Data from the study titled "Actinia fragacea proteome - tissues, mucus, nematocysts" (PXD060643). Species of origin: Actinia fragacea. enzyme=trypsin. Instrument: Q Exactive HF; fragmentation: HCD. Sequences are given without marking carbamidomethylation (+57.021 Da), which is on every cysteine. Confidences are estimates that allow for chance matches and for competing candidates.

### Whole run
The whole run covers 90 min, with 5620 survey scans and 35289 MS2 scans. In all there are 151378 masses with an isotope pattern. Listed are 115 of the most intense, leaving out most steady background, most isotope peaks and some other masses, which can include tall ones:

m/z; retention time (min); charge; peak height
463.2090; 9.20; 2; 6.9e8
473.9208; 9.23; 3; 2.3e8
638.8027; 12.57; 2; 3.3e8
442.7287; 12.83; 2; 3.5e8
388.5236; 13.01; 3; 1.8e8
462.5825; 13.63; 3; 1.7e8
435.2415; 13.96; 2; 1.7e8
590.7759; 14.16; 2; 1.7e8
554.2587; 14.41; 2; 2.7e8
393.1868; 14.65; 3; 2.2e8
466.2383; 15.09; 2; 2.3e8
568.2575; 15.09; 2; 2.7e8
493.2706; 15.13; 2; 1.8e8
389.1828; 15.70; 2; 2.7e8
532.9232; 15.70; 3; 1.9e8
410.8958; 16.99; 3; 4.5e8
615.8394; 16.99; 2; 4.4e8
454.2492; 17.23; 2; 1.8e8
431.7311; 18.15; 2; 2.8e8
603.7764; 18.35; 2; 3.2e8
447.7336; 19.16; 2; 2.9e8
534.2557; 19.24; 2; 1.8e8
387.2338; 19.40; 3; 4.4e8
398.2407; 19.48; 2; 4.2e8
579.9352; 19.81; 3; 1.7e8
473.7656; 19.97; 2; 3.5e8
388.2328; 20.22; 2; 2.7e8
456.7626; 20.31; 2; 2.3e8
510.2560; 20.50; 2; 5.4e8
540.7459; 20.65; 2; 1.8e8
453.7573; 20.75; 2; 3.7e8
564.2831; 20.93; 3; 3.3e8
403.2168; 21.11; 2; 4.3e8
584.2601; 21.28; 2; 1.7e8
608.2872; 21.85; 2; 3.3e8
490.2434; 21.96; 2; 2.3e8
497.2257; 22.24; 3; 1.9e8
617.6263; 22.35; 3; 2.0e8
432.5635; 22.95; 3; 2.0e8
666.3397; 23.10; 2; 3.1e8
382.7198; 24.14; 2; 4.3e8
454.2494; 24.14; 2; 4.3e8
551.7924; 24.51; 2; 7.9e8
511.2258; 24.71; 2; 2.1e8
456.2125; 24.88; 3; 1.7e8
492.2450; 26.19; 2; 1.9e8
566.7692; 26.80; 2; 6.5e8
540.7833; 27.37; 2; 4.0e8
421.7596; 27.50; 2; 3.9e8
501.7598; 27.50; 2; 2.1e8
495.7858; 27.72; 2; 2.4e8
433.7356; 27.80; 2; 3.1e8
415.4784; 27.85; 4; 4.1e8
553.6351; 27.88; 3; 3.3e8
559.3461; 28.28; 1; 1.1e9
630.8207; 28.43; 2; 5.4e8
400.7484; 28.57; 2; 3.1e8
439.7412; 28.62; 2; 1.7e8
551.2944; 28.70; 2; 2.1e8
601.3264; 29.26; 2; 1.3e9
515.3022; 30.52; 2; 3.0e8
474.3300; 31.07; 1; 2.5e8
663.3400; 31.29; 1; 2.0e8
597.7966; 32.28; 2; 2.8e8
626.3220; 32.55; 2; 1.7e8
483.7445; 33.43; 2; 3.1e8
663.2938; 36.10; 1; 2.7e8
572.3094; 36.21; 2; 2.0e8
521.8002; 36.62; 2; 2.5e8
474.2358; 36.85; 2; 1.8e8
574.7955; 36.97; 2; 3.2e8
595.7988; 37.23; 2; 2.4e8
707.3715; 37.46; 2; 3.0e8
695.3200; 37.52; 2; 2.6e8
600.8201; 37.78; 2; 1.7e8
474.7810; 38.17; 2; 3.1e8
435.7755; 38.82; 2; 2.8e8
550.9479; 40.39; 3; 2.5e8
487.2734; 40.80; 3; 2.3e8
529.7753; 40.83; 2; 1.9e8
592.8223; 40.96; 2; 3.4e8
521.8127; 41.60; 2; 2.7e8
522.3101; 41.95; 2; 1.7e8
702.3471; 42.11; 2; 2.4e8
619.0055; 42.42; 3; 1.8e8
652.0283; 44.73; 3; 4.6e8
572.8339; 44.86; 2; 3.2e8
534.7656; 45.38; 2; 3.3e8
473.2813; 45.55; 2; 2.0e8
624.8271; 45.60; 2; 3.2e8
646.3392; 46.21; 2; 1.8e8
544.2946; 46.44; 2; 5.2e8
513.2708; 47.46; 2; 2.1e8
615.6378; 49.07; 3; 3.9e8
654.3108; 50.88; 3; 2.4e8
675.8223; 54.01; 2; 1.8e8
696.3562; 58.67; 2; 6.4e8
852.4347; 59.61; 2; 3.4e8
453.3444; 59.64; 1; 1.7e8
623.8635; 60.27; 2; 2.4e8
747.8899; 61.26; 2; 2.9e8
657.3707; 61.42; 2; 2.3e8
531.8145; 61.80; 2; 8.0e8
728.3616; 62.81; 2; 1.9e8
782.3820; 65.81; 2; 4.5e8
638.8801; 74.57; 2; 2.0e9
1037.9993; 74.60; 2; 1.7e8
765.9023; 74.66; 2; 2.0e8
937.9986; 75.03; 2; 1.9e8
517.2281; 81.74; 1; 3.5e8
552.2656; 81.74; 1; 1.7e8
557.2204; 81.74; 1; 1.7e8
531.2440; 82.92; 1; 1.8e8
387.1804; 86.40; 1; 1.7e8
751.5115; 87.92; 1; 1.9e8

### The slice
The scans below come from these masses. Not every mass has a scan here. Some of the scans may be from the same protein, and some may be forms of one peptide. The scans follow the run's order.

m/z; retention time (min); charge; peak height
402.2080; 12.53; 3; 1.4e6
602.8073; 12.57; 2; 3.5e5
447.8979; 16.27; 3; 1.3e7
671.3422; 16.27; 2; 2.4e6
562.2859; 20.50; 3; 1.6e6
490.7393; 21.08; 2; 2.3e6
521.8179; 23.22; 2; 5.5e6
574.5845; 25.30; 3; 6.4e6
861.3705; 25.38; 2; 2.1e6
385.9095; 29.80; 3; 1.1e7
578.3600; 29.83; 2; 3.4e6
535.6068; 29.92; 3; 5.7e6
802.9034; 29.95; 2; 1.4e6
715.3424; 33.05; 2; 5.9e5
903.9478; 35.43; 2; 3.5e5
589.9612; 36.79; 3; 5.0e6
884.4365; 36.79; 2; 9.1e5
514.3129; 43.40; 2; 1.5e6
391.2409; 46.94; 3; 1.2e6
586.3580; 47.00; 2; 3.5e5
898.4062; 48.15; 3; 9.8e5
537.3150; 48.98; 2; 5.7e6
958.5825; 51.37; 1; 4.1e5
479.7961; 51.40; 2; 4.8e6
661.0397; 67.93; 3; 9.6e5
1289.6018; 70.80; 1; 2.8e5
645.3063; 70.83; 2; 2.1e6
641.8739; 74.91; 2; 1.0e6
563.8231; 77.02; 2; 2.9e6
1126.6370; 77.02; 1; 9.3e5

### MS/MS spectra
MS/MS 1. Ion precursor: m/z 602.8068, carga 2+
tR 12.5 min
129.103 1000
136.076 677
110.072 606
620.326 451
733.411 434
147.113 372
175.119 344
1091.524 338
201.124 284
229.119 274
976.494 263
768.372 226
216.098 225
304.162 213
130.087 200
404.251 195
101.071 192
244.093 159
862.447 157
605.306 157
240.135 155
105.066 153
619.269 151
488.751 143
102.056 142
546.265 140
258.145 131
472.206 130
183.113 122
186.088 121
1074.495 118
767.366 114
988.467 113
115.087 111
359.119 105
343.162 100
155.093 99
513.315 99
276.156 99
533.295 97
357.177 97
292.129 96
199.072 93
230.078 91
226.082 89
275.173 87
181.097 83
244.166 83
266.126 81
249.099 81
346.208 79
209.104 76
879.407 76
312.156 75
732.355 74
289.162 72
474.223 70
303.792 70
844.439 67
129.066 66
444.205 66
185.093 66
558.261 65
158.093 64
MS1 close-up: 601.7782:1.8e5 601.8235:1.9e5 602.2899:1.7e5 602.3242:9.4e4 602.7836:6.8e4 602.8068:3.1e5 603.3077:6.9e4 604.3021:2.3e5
Marked peaks: y1 147.113, y2 276.156, y3 404.251, y4 533.295, y5 620.326, y6 733.411, y7 862.447, y8 976.494, y8++ 488.751, y9 1091.524, y9++ 546.265, b2 229.119, b3 343.162, b4 472.206, y1-H2O 129.103, y1-NH3 130.087, y2-H2O 258.145, y7-H2O 844.439, y9-NH3 1074.495, a2 201.124, internal NEL 357.177, internal DNE 359.119, internal SEKE 474.223, imm E 102.056
Match: LDNELSEKEK [confident, 99%]

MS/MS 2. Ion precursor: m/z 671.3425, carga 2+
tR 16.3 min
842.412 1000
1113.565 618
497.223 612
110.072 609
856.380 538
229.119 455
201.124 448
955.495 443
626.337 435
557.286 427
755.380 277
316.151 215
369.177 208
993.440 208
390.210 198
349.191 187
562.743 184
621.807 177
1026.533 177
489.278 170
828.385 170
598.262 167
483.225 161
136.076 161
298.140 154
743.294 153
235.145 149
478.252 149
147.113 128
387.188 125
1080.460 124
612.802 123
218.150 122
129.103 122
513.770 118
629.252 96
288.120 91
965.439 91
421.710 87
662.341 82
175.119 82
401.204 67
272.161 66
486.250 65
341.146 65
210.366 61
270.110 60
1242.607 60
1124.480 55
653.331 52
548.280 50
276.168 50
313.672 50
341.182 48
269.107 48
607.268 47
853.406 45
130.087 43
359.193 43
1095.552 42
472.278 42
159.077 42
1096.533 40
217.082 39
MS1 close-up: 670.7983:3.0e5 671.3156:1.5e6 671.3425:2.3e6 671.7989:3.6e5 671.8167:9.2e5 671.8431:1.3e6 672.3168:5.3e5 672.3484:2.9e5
Marked peaks: y1 175.119, y2 276.168, y3 390.210, y4 489.278, y5 626.337, y6 755.380, y7 842.412, y7++ 421.710, y8 955.495, y8++ 478.252, y9 1026.533, y9++ 513.770, y10 1113.565, y10++ 557.286, y11 1242.607, y11++ 621.807, b2 229.119, b3 316.151, b4 387.188, b8 853.406, y10-H2O 1095.552, y10-NH3 1096.533, y10-H2O++ 548.280, y11-H2O++ 612.802, b3-H2O 298.140, b4-H2O 369.177, a2 201.124, a4 359.193, parent-H2O++ 662.341, internal SA 159.077, internal ES 217.082, internal ESA-H2O 270.110, internal SAL 272.161, internal ESA 288.120, internal ESAL 401.204, imm H 110.072
Match: VESALSEHVNTR [confident, 99%]

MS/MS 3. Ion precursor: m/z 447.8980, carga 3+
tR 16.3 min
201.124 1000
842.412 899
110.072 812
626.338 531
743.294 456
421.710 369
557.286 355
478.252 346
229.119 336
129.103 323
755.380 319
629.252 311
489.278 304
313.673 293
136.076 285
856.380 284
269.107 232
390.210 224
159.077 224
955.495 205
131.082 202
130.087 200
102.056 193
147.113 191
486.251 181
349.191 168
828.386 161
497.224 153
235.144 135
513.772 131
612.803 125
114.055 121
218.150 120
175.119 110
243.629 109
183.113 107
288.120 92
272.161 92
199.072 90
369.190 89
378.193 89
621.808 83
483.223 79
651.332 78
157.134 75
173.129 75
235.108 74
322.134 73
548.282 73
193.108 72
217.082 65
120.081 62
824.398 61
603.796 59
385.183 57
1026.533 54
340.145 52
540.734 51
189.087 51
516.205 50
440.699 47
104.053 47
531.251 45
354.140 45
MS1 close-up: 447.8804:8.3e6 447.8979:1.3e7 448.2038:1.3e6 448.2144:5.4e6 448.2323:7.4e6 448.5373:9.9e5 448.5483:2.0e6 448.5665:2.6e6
The same neutral mass as scan 2, in a different charge state and at about the same time. Recurring here: scan 2's y7, y7++, y8, y8++, y9, y9++, y10++ and y11++.
Marked peaks: y1 175.119, y3 390.210, y4 489.278, y5 626.338, y5++ 313.673, y6 755.380, y6++ 378.193, y7 842.412, y7++ 421.710, y8 955.495, y8++ 478.252, y9 1026.533, y9++ 513.772, y10++ 557.286, y11++ 621.808, b2 229.119, y6-H2O++ 369.190, y7-H2O 824.398, y10-H2O++ 548.282, y11-H2O++ 612.803, a2 201.124, internal SA-CO 131.082, internal SA 159.077, internal ES-CO 189.087, internal ES-H2O 199.072, internal ES 217.082, internal SAL 272.161, internal ESA 288.120, internal SEH 354.140, imm E 102.056, imm H 110.072
Match: VESALSEHVNTR [confident, 99%]

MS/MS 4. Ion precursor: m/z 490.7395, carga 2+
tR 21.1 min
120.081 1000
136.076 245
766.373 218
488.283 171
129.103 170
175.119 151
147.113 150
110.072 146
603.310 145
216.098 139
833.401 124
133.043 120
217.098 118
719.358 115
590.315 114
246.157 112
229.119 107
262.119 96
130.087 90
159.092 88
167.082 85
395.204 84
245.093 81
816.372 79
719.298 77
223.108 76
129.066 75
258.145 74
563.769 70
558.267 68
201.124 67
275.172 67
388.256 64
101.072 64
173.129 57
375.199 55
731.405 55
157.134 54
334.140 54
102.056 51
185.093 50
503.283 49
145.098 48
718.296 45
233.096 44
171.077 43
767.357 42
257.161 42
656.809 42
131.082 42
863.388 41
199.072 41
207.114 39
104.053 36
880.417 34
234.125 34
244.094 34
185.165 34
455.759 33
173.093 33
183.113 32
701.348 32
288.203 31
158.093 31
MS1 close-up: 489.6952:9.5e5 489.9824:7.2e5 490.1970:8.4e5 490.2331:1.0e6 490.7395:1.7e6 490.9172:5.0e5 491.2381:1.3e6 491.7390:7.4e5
Marked peaks: y1 147.113, y2 275.172, y3 388.256, y4 503.283, y5 590.315, y6 719.358, y7 833.401, b2 262.119, y1-H2O 129.103, y1-NH3 130.087, y2-H2O 257.161, y2-NH3 258.145, y6-H2O 701.348, y7-NH3 816.372, b2-NH3 245.093, a2 234.125, imm Q 101.072, imm E 102.056, imm F 120.081
Match: FNESDLQK [confident, 99%]

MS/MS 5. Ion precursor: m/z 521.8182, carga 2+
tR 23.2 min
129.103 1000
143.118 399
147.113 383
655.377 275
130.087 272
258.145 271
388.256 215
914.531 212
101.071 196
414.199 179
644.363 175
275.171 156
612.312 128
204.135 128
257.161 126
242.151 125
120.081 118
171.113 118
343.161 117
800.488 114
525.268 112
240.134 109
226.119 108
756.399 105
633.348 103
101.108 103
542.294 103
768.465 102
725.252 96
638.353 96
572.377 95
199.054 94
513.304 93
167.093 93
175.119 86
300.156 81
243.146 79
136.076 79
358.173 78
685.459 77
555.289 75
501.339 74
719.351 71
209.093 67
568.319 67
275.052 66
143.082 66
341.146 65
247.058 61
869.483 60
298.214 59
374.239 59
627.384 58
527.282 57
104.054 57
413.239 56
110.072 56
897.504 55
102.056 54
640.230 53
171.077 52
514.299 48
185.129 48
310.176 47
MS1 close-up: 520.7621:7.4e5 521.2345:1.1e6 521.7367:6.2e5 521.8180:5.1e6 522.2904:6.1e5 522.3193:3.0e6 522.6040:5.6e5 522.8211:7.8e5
Marked peaks: y1 147.113, y2 275.171, y3 388.256, y4 501.339, y5 572.377, y6 685.459, y7 800.488, y8 914.531, b2 243.146, b3 358.173, b5 542.294, b6 655.377, b7 768.465, y1-H2O 129.103, y1-NH3 130.087, y2-H2O 257.161, y2-NH3 258.145, y8-NH3 897.504, b2-NH3 226.119, b3-NH3 341.146, b5-NH3 525.268, b6-NH3 638.353, a1 101.108, a5 514.299, a6 627.384, parent-NH3++ 513.304, internal LAI 298.214, internal DLA 300.156, internal NDL 343.161, internal DLAI 413.239, internal NDLA 414.199, imm Q 101.071
Match: KNDLAILQK [confident, 99%]

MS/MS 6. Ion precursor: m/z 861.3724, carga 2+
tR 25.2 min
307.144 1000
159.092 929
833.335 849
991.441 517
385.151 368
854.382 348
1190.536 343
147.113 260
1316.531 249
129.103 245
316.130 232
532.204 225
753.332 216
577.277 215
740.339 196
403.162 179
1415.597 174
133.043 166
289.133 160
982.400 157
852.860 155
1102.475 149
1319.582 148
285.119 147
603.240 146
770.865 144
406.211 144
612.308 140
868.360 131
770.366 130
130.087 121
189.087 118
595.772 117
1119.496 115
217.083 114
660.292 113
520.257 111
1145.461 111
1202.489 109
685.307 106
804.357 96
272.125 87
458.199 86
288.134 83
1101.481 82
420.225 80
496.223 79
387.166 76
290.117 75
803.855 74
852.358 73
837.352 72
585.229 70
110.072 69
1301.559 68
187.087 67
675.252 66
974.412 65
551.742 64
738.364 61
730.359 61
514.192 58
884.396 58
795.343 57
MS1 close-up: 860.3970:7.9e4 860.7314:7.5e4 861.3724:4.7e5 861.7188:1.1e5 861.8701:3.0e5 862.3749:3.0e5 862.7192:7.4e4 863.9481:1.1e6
Marked peaks: y1 147.113, y2 307.144, y3 406.211, y4 520.257, y5 577.277, y6 740.339, y7 854.382, y8 991.441, y8++ 496.223, y9 1119.496, y10 1190.536, y10++ 595.772, y11 1319.582, y11++ 660.292, y12++ 753.332, y13++ 803.855, b2 217.083, b3 403.162, b4 532.204, b5 603.240, b7 868.360, b8 982.400, b9 1145.461, b10 1202.489, b11 1316.531, b12 1415.597, y1-H2O 129.103, y1-NH3 130.087, y2-H2O 289.133, y2-NH3 290.117, y7-NH3 837.352, y8-NH3 974.412, y9-NH3 1102.475, y9-NH3++ 551.742, y11-H2O 1301.559, y13-NH3++ 795.343, b3-H2O 385.151, b4-H2O 514.192, b5-H2O 585.229, a2 189.087, parent-H2O++ 852.358, parent-NH3++ 852.860, internal TW 288.134, internal WE 316.130, internal WEA 387.166, imm H 110.072, imm C(cam) 133.043, imm W 159.092, y13++ iso1 804.357
Match: DTWEAQHNYGNVCK [confident, 99%]

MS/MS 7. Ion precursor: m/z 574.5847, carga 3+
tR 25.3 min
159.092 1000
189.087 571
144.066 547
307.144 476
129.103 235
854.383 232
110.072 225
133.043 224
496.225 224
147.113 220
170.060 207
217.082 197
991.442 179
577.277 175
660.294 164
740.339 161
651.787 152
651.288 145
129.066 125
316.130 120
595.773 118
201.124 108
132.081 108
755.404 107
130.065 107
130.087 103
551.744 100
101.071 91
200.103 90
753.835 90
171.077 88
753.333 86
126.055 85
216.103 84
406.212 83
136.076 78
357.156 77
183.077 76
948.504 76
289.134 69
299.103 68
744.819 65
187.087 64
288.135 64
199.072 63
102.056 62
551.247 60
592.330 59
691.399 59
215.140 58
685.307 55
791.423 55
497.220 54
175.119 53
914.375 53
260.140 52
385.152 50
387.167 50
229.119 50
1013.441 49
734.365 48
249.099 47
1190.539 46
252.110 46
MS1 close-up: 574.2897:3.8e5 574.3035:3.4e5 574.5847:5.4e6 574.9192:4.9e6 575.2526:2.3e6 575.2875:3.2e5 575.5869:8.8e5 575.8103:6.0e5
Same neutral mass as scan 6, at another charge and at about the same time. Recurring here: that scan's y6, y7, y8, y8++, y10, y10++, y11++ and y12++.
Marked peaks: y1 147.113, y2 307.144, y3 406.212, y5 577.277, y6 740.339, y7 854.383, y8 991.442, y8++ 496.225, y10 1190.539, y10++ 595.773, y11++ 660.294, y12++ 753.333, b2 217.082, y1-H2O 129.103, y1-NH3 130.087, y2-H2O 289.134, y9-NH3++ 551.744, y11-H2O++ 651.288, y11-NH3++ 651.787, y12-NH3++ 744.819, b2-H2O 199.072, b3-H2O 385.152, a2 189.087, internal AQ 200.103, internal HN 252.110, internal TW-CO 260.140, internal TW 288.135, internal WE 316.130, internal WEA 387.167, imm Q 101.071, imm E 102.056, imm H 110.072, imm C(cam) 133.043, imm Y 136.076, imm W 159.092, y12++ iso1 753.835
Match: DTWEAQHNYGNVCK [confident, 99%]

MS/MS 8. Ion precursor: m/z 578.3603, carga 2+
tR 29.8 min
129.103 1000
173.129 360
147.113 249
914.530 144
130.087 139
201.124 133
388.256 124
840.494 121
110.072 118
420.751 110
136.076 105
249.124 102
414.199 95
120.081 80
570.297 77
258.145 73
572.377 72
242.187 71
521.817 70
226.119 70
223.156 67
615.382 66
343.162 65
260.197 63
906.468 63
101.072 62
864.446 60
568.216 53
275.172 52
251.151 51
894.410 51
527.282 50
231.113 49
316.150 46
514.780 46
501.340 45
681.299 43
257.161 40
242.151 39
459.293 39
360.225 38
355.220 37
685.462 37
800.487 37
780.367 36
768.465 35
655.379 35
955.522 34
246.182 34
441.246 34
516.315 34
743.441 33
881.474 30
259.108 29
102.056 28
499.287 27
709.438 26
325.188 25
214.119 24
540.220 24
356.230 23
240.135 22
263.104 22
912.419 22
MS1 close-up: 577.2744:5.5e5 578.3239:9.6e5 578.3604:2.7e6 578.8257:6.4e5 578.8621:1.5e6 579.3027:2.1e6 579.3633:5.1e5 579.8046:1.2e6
Relative to scan 5, the neutral mass is about 113.08 Da heavier. Recurring here: that scan's y1, y2, y3, y4, y5, y6, y7 and y8. Moved by the same mass: scan 5's b2 to 356.230 (b3 here), b5 to 655.379 (b6 here), b6 to 768.465 (b7 here).
Marked peaks: y1 147.113, y2 275.172, y3 388.256, y4 501.340, y5 572.377, y6 685.462, y7 800.487, y8 914.530, y9++ 521.817, b2 242.187, b3 356.230, b6 655.379, b7 768.465, y1-H2O 129.103, y1-NH3 130.087, y2-H2O 257.161, y2-NH3 258.145, internal NDL 343.162, internal NDLA 414.199, imm Q 101.072
Match: LKNDLAILQK [confident, 99%]
Looks chimeric with: EFGDHLVNVK (2+), giving y2 246.182, y3 360.225, y4 459.293, y6 709.438, b8 912.419

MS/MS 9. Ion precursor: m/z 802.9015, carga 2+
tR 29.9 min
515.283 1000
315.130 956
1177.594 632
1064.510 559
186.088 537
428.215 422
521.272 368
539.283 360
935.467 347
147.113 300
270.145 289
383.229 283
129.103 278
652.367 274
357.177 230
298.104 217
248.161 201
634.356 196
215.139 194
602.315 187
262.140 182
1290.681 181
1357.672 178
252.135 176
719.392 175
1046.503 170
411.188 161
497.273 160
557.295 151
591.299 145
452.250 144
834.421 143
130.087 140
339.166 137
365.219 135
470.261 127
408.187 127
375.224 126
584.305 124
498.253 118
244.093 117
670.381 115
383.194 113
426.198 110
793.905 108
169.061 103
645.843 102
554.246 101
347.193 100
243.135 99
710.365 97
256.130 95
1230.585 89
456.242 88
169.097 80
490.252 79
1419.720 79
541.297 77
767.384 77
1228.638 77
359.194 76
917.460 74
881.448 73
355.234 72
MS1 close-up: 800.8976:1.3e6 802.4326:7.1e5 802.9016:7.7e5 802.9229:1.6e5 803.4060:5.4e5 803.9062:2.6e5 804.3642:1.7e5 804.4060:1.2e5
Marked peaks: y1 147.113, y2 262.140, y3 375.224, y4 490.252, y5 591.299, y6 719.392, y7 834.421, y8 935.467, y9 1064.510, y10 1177.594, y11 1290.681, y11++ 645.843, y12 1419.720, y12++ 710.365, y13++ 767.384, b2 186.088, b3 315.130, b4 428.215, b5 541.297, b11 1230.585, y1-H2O 129.103, y1-NH3 130.087, y8-H2O 917.460, y9-H2O 1046.503, b2-NH3 169.061, b3-NH3 298.104, b4-NH3 411.188, parent-H2O++ 793.905, internal EL-CO 215.139, internal EL 243.135, internal NE 244.093, internal NEL-H2O 339.166, internal NEL 357.177, internal NELL 470.261
Match: ANELLETDKTDLDK [probable, 90%]

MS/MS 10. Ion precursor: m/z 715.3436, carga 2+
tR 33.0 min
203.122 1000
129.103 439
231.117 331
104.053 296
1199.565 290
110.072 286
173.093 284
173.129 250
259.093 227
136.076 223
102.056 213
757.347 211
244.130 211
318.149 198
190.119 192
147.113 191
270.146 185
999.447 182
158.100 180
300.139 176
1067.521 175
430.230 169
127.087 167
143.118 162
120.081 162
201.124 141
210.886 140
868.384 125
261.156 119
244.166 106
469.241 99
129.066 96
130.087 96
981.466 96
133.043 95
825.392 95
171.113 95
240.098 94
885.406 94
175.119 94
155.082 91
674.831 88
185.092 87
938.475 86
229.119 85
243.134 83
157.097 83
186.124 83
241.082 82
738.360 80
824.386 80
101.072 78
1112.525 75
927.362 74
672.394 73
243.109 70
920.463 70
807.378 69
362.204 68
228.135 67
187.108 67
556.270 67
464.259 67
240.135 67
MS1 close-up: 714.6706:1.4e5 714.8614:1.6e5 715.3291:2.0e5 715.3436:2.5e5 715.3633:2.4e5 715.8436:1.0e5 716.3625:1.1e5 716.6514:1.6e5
Marked peaks: y4 469.241, y5 556.270, y7 757.347, y8 885.406, y9 999.447, y10 1112.525, y11 1199.565, b2 231.117, b3 318.149, y8-NH3 868.384, b3-H2O 300.139, a2 203.122, imm Q 101.072, imm E 102.056, imm M 104.053, imm H 110.072
Match: MVSLNQSNSHLEA [confident, 99%]

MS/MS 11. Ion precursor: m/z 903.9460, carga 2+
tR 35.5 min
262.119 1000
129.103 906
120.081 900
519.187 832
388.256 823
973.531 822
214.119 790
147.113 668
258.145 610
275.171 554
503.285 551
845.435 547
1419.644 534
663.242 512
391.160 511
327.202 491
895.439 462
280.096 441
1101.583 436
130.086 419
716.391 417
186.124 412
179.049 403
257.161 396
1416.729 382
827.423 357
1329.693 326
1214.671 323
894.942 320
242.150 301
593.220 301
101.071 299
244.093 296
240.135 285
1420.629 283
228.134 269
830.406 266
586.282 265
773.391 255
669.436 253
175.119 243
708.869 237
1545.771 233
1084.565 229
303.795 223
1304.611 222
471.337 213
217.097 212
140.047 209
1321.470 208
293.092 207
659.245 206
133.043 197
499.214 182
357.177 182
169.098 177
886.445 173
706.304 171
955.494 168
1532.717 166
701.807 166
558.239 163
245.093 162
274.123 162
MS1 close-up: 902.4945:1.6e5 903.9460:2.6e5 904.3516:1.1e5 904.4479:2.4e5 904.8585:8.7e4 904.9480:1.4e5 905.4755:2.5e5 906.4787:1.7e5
Relative to scan 4, this peptide measures about 826.41 Da heavier. The peaks in common include that scan's b2, y1, y2, y3 and y4. Moved by the same mass: scan 4's y5 to 1416.729 (y12 here), y6 to 1545.771 (y13 here).
Marked peaks: y1 147.113, y2 275.171, y3 388.256, y4 503.285, y6 716.391, y7 845.435, y8 973.531, y9 1101.583, y10 1214.671, y11 1329.693, y12 1416.729, y12++ 708.869, y13 1545.771, y13++ 773.391, y14++ 830.406, b2 262.119, b3 391.160, b5 593.220, b6 706.304, b11 1304.611, b12 1419.644, b13 1532.717, y1-H2O 129.103, y1-NH3 130.086, y2-H2O 257.161, y2-NH3 258.145, y7-H2O 827.423, y9-NH3 1084.565, b2-NH3 245.093, b12-NH3++ 701.807, parent-H2O++ 894.942, parent-NH3++ 895.439, internal NV-CO 186.124, internal NV 214.119, internal LQ 242.150, internal NE 244.093, internal DLQ 357.177, imm Q 101.071, imm F 120.081
Match: FNESDLQKENVDLQK [confident, 99%]

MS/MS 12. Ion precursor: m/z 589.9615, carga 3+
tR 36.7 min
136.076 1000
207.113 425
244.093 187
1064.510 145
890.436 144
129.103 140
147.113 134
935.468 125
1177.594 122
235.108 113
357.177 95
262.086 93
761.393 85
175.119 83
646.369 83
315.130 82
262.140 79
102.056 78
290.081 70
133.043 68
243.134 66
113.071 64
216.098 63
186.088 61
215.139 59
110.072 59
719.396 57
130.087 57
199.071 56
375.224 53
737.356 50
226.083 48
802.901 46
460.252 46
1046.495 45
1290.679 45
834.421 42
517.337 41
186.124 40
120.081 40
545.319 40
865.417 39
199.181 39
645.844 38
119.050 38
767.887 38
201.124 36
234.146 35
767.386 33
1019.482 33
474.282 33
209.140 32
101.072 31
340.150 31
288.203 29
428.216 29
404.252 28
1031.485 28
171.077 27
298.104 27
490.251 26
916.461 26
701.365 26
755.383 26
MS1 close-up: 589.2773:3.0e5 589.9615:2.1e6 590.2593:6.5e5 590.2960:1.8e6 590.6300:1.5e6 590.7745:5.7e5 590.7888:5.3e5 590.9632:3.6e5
Relative to scan 9, the neutral mass is about 163.07 Da heavier. Recurring here: that scan's y4, y6, y7, y8, y9, y11, y11++ and y13++.
Marked peaks: y1 147.113, y2 262.140, y3 375.224, y4 490.251, y6 719.396, y7 834.421, y8 935.468, y9 1064.510, y11 1290.679, y11++ 645.844, y13++ 767.386, y14++ 802.901, b2 235.108, y1-H2O 129.103, y1-NH3 130.087, y9-H2O 1046.495, y12-H2O++ 701.365, a2 207.113, internal AN 186.088, internal EL-CO 215.139, internal NE-CO 216.098, internal NE-H2O 226.083, internal EL 243.134, internal NE 244.093, internal ANE 315.130, internal NEL 357.177, internal ANEL 428.216, imm E 102.056, imm Y 136.076, y13++ iso1 767.887
Match: YANELLETDKTDLDK [confident, 99%]
Looks chimeric with: CEEDTAWLR (2+), giving y1 175.119, y2 288.203, b2 290.081, y3 474.282, y4 545.319, y5 646.369, y6 761.393, y7 890.436, y8 1019.482

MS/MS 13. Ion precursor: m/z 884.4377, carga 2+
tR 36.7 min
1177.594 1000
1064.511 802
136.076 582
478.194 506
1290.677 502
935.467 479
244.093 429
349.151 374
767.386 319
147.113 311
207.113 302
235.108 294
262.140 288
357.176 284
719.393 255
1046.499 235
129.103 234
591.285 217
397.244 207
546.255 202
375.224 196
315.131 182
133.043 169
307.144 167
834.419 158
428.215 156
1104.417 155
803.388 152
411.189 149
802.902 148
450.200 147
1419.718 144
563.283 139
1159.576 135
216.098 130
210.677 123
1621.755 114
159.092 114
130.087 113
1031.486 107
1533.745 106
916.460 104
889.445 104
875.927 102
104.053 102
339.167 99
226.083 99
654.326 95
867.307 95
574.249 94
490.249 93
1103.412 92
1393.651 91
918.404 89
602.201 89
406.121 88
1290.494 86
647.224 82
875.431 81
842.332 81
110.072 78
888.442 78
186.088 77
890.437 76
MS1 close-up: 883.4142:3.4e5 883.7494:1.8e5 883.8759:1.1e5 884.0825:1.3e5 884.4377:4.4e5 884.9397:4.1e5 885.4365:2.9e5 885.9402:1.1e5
The same neutral mass as scan 12, in a different charge state and at about the same time. Recurring here: scan 12's y4, y6, y7, y8, y9, y11, y13++ and y14++.
Marked peaks: y1 147.113, y2 262.140, y3 375.224, y4 490.249, y6 719.393, y7 834.419, y8 935.467, y9 1064.511, y11 1290.677, y12 1419.718, y13++ 767.386, y14++ 802.902, b2 235.108, b3 349.151, b4 478.194, b12 1393.651, b14 1621.755, y1-H2O 129.103, y1-NH3 130.087, y9-H2O 1046.499, b5-NH3 574.249, b10-H2O 1159.576, a2 207.113, a4 450.200, parent-H2O++ 875.431, parent-NH3++ 875.927, internal AN 186.088, internal NE-CO 216.098, internal NE-H2O 226.083, internal NE 244.093, internal ANE 315.131, internal NEL-H2O 339.167, internal NEL 357.176, internal ANEL 428.215, imm Y 136.076
Match: YANELLETDKTDLDK [confident, 99%]

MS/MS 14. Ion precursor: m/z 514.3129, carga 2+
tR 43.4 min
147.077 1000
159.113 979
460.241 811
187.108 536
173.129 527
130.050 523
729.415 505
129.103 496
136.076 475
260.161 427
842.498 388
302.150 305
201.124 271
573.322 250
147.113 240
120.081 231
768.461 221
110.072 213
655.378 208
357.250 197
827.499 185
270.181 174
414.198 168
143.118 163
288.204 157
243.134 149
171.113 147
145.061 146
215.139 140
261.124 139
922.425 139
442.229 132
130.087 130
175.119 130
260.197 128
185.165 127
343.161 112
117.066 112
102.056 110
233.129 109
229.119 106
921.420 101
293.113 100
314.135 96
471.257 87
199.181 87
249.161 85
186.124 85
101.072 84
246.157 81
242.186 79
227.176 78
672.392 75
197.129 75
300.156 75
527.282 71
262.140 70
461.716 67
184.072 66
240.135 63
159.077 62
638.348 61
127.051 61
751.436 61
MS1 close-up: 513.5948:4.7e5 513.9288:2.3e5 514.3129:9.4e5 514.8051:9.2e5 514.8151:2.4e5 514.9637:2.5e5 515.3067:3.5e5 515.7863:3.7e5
Compared with scan 8, the neutral mass is about 128.09 Da lighter. Shared peaks include that scan's b2, b6 and b7. Moved by the same mass: scan 8's y2 to 147.077 (y1 here), y3 to 260.161 (y2 here), y7 to 672.392 (y6 here).
Marked peaks: y1 147.077, y2 260.161, y6 672.392, b2 242.186, b4 471.257, b6 655.378, b7 768.461, y1-NH3 130.050, y2-NH3 243.134, b6-NH3 638.348, b7-NH3 751.436, internal DLA 300.156, internal NDL 343.161, internal NDLA 414.198, imm Q 101.072
Match: LKNDLAILQ [probable, 95%]

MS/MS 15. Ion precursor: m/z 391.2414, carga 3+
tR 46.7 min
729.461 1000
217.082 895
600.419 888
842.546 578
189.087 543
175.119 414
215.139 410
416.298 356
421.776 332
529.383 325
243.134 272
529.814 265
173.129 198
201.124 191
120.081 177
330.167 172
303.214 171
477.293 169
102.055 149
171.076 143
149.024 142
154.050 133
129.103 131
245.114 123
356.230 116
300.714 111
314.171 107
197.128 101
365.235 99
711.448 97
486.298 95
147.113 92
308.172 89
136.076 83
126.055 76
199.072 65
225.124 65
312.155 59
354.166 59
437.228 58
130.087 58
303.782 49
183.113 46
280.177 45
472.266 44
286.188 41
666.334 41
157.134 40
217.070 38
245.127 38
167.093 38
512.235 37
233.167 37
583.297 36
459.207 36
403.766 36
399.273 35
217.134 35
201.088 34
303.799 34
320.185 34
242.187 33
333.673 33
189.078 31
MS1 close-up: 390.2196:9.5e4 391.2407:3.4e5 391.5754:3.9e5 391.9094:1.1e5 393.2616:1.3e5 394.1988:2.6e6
Marked peaks: y1 175.119, y2 303.214, y3 416.298, y4 529.383, y5 600.419, y5++ 300.714, y6 729.461, y6++ 365.235, y7 842.546, y7++ 421.776, y8++ 486.298, y9++ 529.814, b2 201.124, b3 330.167, y2-NH3 286.188, y3-NH3 399.273, y6-H2O 711.448, y6-H2O++ 356.230, y8-H2O++ 477.293, b2-H2O 183.113, b3-H2O 312.155, a2 173.129, internal SE-CO 189.087, internal SE-H2O 199.072, internal EA 201.088, internal EL-CO 215.139, internal SE 217.082, internal EL-H2O 225.124, internal LK 242.187, internal EL 243.134, internal LEA 314.171, internal SELE 459.207, imm E 102.055
Match: ISELEALLKR [confident, 99%]

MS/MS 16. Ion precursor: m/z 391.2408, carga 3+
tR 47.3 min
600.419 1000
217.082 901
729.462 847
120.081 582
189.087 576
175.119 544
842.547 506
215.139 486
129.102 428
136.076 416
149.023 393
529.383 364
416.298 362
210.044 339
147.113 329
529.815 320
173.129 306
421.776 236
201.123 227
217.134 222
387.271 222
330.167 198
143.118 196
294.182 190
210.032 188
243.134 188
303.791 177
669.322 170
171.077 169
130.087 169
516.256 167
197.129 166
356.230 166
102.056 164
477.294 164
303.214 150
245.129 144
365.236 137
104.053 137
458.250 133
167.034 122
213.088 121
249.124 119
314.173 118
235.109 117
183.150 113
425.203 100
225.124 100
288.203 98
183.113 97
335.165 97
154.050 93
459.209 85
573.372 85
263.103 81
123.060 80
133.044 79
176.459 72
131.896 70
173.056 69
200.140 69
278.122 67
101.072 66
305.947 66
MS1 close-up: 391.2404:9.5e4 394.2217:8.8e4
Same precursor as scan 15. Recurring here: scan 15's y3, y4, y5, y6, y6++, y7, y7++ and y9++.
Marked peaks: y1 175.119, y2 303.214, y3 416.298, y4 529.383, y5 600.419, y6 729.462, y6++ 365.236, y7 842.547, y7++ 421.776, y9++ 529.815, b2 201.123, b3 330.167, y3-NH3++ 200.140, y6-H2O++ 356.230, y8-H2O++ 477.294, b2-H2O 183.113, a2 173.129, internal LEA 314.173, internal SELE 459.209, imm E 102.056
Match: ISELEALLKR [confident, 99%]

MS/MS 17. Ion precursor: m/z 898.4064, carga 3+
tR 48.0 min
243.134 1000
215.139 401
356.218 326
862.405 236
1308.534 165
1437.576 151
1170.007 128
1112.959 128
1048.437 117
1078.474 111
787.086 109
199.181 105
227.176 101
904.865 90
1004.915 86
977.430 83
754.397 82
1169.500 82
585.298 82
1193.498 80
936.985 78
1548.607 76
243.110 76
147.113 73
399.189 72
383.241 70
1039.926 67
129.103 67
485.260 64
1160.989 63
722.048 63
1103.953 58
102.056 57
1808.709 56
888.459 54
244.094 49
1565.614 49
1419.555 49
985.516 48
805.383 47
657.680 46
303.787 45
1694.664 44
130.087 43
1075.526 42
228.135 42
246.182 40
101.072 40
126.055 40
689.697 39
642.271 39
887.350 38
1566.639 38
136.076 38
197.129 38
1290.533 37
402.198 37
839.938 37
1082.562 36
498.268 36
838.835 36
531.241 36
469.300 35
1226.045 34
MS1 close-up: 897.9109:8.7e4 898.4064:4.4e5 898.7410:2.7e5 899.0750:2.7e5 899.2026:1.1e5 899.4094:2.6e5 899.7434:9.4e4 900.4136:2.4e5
Marked peaks: y1 147.113, y2 246.182, y3 383.241, y4 498.268, y5 585.298, y7 805.383, y8 862.405, y9 977.430, y10 1078.474, y11 1193.498, y12 1308.534, y13 1437.576, y14 1565.614, y15 1694.664, y16 1808.709, y16++ 904.865, y18++ 1004.915, y19++ 1048.437, y20++ 1112.959, y21++ 1169.500, y22++ 1226.045, b2 243.134, b3 356.218, b4 469.300, y1-H2O 129.103, y1-NH3 130.087, y12-H2O 1290.533, y13-H2O 1419.555, y14-NH3 1548.607, y15-H2O++ 838.835, y19-NH3++ 1039.926, y20-H2O++ 1103.953, y21-NH3++ 1160.989, b7-H2O 754.397, a2 215.139, internal IL-CO 199.181, internal IL 227.176, internal LN 228.135, internal NE 244.094, internal SSLN 402.198, internal EILE 485.260, imm Q 101.072, imm E 102.056, imm Y 136.076, y21++ iso1 1170.007
Match: IEILESSLNEQEDDTDGGYSDHVK [confident, 99%]

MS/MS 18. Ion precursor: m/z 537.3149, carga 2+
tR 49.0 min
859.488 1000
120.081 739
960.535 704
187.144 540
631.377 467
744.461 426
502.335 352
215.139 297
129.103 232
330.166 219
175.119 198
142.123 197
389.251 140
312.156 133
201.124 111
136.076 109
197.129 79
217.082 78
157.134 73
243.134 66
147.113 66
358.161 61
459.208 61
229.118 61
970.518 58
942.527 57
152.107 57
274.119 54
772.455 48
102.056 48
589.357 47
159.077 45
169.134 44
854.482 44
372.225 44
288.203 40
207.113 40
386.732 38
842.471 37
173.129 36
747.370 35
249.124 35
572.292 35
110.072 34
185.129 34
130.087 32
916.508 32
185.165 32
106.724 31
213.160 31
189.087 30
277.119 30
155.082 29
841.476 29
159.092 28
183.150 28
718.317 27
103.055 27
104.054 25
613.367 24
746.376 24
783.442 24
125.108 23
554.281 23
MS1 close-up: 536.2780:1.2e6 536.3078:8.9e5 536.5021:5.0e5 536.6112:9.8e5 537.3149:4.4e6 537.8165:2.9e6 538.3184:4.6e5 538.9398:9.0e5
Marked peaks: y1 175.119, y2 288.203, y3 389.251, y4 502.335, y5 631.377, y6 744.461, y7 859.488, y8 960.535, b2 215.139, b3 330.166, b5 572.292, y3-NH3 372.225, y5-H2O 613.367, y7-H2O 841.476, y8-H2O 942.527, b2-H2O 197.129, b3-H2O 312.156, b5-H2O 554.281, a2 187.144, internal TD-CO 189.087, internal DL-CO 201.124, internal TD 217.082, internal DL 229.118, internal LE 243.134, internal DLE 358.161, internal TDLE 459.208, imm E 102.056
Match: ITDLEITLR [confident, 99%]

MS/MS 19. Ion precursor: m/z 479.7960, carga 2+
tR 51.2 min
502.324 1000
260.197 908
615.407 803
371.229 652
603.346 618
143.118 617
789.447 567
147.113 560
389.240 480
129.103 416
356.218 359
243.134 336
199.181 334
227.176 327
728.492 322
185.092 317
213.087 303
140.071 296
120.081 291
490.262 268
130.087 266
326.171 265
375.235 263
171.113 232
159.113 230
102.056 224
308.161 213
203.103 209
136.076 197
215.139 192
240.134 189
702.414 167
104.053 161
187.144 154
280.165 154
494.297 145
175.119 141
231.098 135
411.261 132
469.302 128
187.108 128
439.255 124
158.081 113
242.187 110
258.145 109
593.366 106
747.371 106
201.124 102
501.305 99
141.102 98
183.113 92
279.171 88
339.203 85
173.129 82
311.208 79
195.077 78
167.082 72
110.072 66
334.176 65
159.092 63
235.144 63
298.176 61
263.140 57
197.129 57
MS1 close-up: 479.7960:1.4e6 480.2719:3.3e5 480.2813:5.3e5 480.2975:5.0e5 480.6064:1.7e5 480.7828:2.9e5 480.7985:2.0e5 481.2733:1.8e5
Marked peaks: y1 147.113, y2 260.197, y3 389.240, y4 502.324, y5 615.407, y6 728.492, b2 231.098, y1-H2O 129.103, y1-NH3 130.087, y2-H2O 242.187, y3-H2O 371.229, b2-H2O 213.087, b3-H2O 326.171, b4-H2O 439.255, a1 102.056, a2 203.103, internal LIE 356.218, internal LLIE 469.302
Match: ETLLIELK [confident, 99%]

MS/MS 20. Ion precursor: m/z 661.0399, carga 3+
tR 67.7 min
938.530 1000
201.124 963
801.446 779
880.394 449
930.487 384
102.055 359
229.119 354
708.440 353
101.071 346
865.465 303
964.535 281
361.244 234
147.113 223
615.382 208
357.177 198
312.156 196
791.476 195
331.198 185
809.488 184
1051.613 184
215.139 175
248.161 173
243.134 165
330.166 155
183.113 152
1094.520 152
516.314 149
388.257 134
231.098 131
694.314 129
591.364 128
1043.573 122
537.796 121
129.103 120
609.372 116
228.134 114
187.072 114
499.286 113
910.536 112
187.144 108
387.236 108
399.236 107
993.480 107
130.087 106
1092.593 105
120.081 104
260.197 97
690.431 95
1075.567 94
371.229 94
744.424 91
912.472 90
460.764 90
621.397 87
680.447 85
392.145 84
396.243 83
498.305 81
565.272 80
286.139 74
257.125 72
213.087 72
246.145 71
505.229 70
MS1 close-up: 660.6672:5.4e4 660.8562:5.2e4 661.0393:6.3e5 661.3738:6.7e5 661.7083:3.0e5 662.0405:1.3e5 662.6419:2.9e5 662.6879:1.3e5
Marked peaks: none
Match: not identified

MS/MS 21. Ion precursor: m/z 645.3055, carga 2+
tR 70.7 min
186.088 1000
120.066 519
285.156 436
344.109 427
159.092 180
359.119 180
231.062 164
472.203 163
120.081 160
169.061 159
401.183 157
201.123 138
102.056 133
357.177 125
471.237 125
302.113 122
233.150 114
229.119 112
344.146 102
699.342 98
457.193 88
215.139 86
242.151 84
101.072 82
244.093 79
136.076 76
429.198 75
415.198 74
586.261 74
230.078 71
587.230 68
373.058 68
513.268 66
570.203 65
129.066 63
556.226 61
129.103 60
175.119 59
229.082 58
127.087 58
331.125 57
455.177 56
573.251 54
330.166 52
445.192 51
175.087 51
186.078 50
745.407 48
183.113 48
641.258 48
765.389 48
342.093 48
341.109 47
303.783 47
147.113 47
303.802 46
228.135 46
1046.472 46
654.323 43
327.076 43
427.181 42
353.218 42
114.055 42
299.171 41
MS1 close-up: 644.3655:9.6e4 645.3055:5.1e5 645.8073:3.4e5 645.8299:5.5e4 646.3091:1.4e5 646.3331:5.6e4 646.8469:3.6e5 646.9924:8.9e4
Marked peaks: y1 120.066, y2 233.150, b2 186.088, b3 285.156, b4 471.237, b5 586.261, b6 699.342, y1-H2O 102.056, y2-H2O 215.139, y3-H2O 330.166, y4-H2O 445.192, y5-H2O 573.251, b2-NH3 169.061, internal DL-CO 201.123, internal QV 228.135, internal DL 229.119, internal DD 231.062, internal LQ 242.151, internal QD 244.093, internal WD 302.113, internal DDL 344.146, internal DLQ 357.177, internal QDD 359.119, internal VWD 401.183, internal WDL 415.198, internal DLQD 472.203, imm Q 101.072, imm W 159.092
Match: GQVWDLQDDLT [confident, 99%]

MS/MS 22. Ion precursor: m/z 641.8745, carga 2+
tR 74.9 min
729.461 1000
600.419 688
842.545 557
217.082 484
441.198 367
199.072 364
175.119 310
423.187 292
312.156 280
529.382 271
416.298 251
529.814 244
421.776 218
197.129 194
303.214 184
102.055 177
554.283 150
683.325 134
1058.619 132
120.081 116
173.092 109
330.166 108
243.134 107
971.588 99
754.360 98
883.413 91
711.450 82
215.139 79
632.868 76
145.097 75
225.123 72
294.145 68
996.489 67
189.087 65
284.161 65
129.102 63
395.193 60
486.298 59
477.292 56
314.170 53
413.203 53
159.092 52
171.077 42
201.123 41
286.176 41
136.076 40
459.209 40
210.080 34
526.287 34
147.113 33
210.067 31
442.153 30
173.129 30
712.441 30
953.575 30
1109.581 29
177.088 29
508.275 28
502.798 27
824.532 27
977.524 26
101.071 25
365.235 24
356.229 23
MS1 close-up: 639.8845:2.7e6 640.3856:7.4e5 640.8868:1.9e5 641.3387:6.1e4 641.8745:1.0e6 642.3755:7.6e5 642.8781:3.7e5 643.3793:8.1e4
Against scan 15, the neutral mass is about 111.03 Da heavier. Shared peaks include scan 15's y4, y5, y6, y6++, y7, y7++, y8++ and y9++. Shifted by that mass: scan 15's b2 to 312.156 (b3 here), b3 to 441.198 (b4 here).
Marked peaks: y1 175.119, y2 303.214, y3 416.298, y4 529.382, y5 600.419, y6 729.461, y6++ 365.235, y7 842.545, y7++ 421.776, y8 971.588, y8++ 486.298, y9 1058.619, y9++ 529.814, b2 225.123, b3 312.156, b4 441.198, b5 554.283, b6 683.325, b7 754.360, y6-H2O 711.450, y6-NH3 712.441, y6-H2O++ 356.229, y7-H2O 824.532, y8-H2O 953.575, y8-H2O++ 477.292, b3-H2O 294.145, b4-H2O 423.187, a2 197.129, a3 284.161, a4 413.203, a5 526.287, parent-H2O++ 632.868, internal IS-CO 173.129, internal SE-CO 189.087, internal SE-H2O 199.072, internal IS 201.123, internal EL-CO 215.139, internal SE 217.082, internal EL 243.134, internal LEA 314.170, internal ISE 330.166, internal SELE 459.209, imm Q 101.071, imm E 102.055
Match: (pyro)-QISELEALLKR [confident, 99%]

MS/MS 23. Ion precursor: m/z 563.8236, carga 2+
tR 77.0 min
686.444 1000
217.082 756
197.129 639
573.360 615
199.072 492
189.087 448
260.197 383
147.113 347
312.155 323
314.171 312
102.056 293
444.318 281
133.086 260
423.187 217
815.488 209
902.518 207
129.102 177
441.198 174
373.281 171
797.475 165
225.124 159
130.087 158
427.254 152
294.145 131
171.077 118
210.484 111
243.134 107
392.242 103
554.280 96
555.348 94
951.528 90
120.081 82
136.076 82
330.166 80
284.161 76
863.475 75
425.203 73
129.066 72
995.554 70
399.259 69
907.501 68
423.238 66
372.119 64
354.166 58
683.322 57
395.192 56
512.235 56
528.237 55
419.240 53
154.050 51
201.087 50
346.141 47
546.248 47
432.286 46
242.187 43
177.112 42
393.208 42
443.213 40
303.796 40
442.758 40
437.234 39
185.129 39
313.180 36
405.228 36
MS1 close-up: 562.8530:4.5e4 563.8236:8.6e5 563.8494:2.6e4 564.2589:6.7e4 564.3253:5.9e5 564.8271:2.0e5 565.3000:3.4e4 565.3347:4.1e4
Relative to scan 22, the neutral mass is about 156.10 Da lighter. Recurring here: scan 22's b2, b3, b4, b5 and b6. Shifted by that mass: that scan's y2 to 147.113 (y1 here), y3 to 260.197 (y2 here), y4 to 373.281 (y3 here), y5 to 444.318 (y4 here), y6 to 573.360 (y5 here).
Marked peaks: y1 147.113, y2 260.197, y3 373.281, y4 444.318, y5 573.360, y6 686.444, y7 815.488, y8 902.518, b2 225.124, b3 312.155, b4 441.198, b5 554.280, b6 683.322, y1-H2O 129.102, y1-NH3 130.087, y2-H2O 242.187, y5-H2O 555.348, y7-H2O 797.475, y8-H2O++ 442.758, b3-H2O 294.145, b4-H2O 423.187, a2 197.129, a3 284.161, internal AL 185.129, internal SE-CO 189.087, internal SE-H2O 199.072, internal EA 201.087, internal SE 217.082, internal EL 243.134, internal LEA 314.171, internal ISE 330.166, internal LEAL 427.254, internal ELEA 443.213, imm E 102.056
Match: (pyro)-QISELEALLK [confident, 99%]

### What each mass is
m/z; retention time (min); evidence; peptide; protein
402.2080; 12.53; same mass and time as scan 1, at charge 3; LDNELSEKEK; GRIP and coiled-coil domain-containing protein 2-like (A0A6P8IJG5)
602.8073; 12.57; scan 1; LDNELSEKEK; GRIP and coiled-coil domain-containing protein 2-like (A0A6P8IJG5)
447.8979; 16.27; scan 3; VESALSEHVNTR; GRIP and coiled-coil domain-containing protein 2-like (A0A6P8IJG5)
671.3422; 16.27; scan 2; VESALSEHVNTR; GRIP and coiled-coil domain-containing protein 2-like (A0A6P8IJG5)
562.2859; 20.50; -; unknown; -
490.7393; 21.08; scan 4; FNESDLQK; GRIP and coiled-coil domain-containing protein 2-like (A0A6P8IJG5)
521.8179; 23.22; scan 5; KNDLAILQK; GRIP and coiled-coil domain-containing protein 2-like (A0A6P8IJG5)
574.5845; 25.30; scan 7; DTWEAQHNYGNVCK; GRIP and coiled-coil domain-containing protein 2-like (A0A6P8IJG5)
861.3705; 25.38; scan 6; DTWEAQHNYGNVCK; GRIP and coiled-coil domain-containing protein 2-like (A0A6P8IJG5)
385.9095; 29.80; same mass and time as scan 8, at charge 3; LKNDLAILQK; GRIP and coiled-coil domain-containing protein 2-like (A0A6P8IJG5)
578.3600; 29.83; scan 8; LKNDLAILQK; GRIP and coiled-coil domain-containing protein 2-like (A0A6P8IJG5)
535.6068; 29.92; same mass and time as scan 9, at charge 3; ANELLETDKTDLDK; GRIP and coiled-coil domain-containing protein 2-like (A0A6P8IJG5)
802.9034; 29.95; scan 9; ANELLETDKTDLDK; GRIP and coiled-coil domain-containing protein 2-like (A0A6P8IJG5)
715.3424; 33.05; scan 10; MVSLNQSNSHLEA; GRIP and coiled-coil domain-containing protein 2-like (A0A6P8IJG5)
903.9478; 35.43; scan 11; FNESDLQKENVDLQK; GRIP and coiled-coil domain-containing protein 2-like (A0A6P8IJG5)
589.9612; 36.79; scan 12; YANELLETDKTDLDK; GRIP and coiled-coil domain-containing protein 2-like (A0A6P8IJG5)
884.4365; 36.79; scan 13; YANELLETDKTDLDK; GRIP and coiled-coil domain-containing protein 2-like (A0A6P8IJG5)
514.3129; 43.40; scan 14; LKNDLAILQ; GRIP and coiled-coil domain-containing protein 2-like (A0A6P8IJG5)
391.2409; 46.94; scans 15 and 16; ISELEALLKR; GRIP and coiled-coil domain-containing protein 2-like (A0A6P8IJG5)
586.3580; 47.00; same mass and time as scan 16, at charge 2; ISELEALLKR; GRIP and coiled-coil domain-containing protein 2-like (A0A6P8IJG5)
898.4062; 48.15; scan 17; IEILESSLNEQEDDTDGGYSDHVK; GRIP and coiled-coil domain-containing protein 2-like (A0A6P8IJG5)
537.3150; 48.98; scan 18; ITDLEITLR; GRIP and coiled-coil domain-containing protein 2-like (A0A6P8IJG5)
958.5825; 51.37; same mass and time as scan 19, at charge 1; ETLLIELK; GRIP and coiled-coil domain-containing protein 2-like (A0A6P8IJG5)
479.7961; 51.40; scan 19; ETLLIELK; GRIP and coiled-coil domain-containing protein 2-like (A0A6P8IJG5)
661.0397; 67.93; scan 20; unknown; -
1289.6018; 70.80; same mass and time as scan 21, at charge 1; GQVWDLQDDLT; GRIP and coiled-coil domain-containing protein 2-like (A0A6P8IJG5)
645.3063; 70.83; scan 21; GQVWDLQDDLT; GRIP and coiled-coil domain-containing protein 2-like (A0A6P8IJG5)
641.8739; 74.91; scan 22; (pyro)-QISELEALLKR; GRIP and coiled-coil domain-containing protein 2-like (A0A6P8IJG5)
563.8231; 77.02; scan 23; (pyro)-QISELEALLK; GRIP and coiled-coil domain-containing protein 2-like (A0A6P8IJG5)
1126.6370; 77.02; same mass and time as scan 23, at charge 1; (pyro)-QISELEALLK; GRIP and coiled-coil domain-containing protein 2-like (A0A6P8IJG5)

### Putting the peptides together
- Scans 1, 2, 3, 4, 5, 6, 7, 8, 9, 10, 11, 12, 13, 14, 15, 16, 17, 18, 19, 21, 22 and 23: 18 peptides of GRIP and coiled-coil domain-containing protein 2-like (LOC116301995, A0A6P8IJG5, Actinia tenebrosa). These scans cover residues 1802-1814, 1854-1863, 1923-1934, 2018-2041, 2045-2055, 2072-2082, 2115-2128, 2135-2149, 2272-2281, 2340-2347, 2389-2403 and 2405-2413 of its 2836 residues.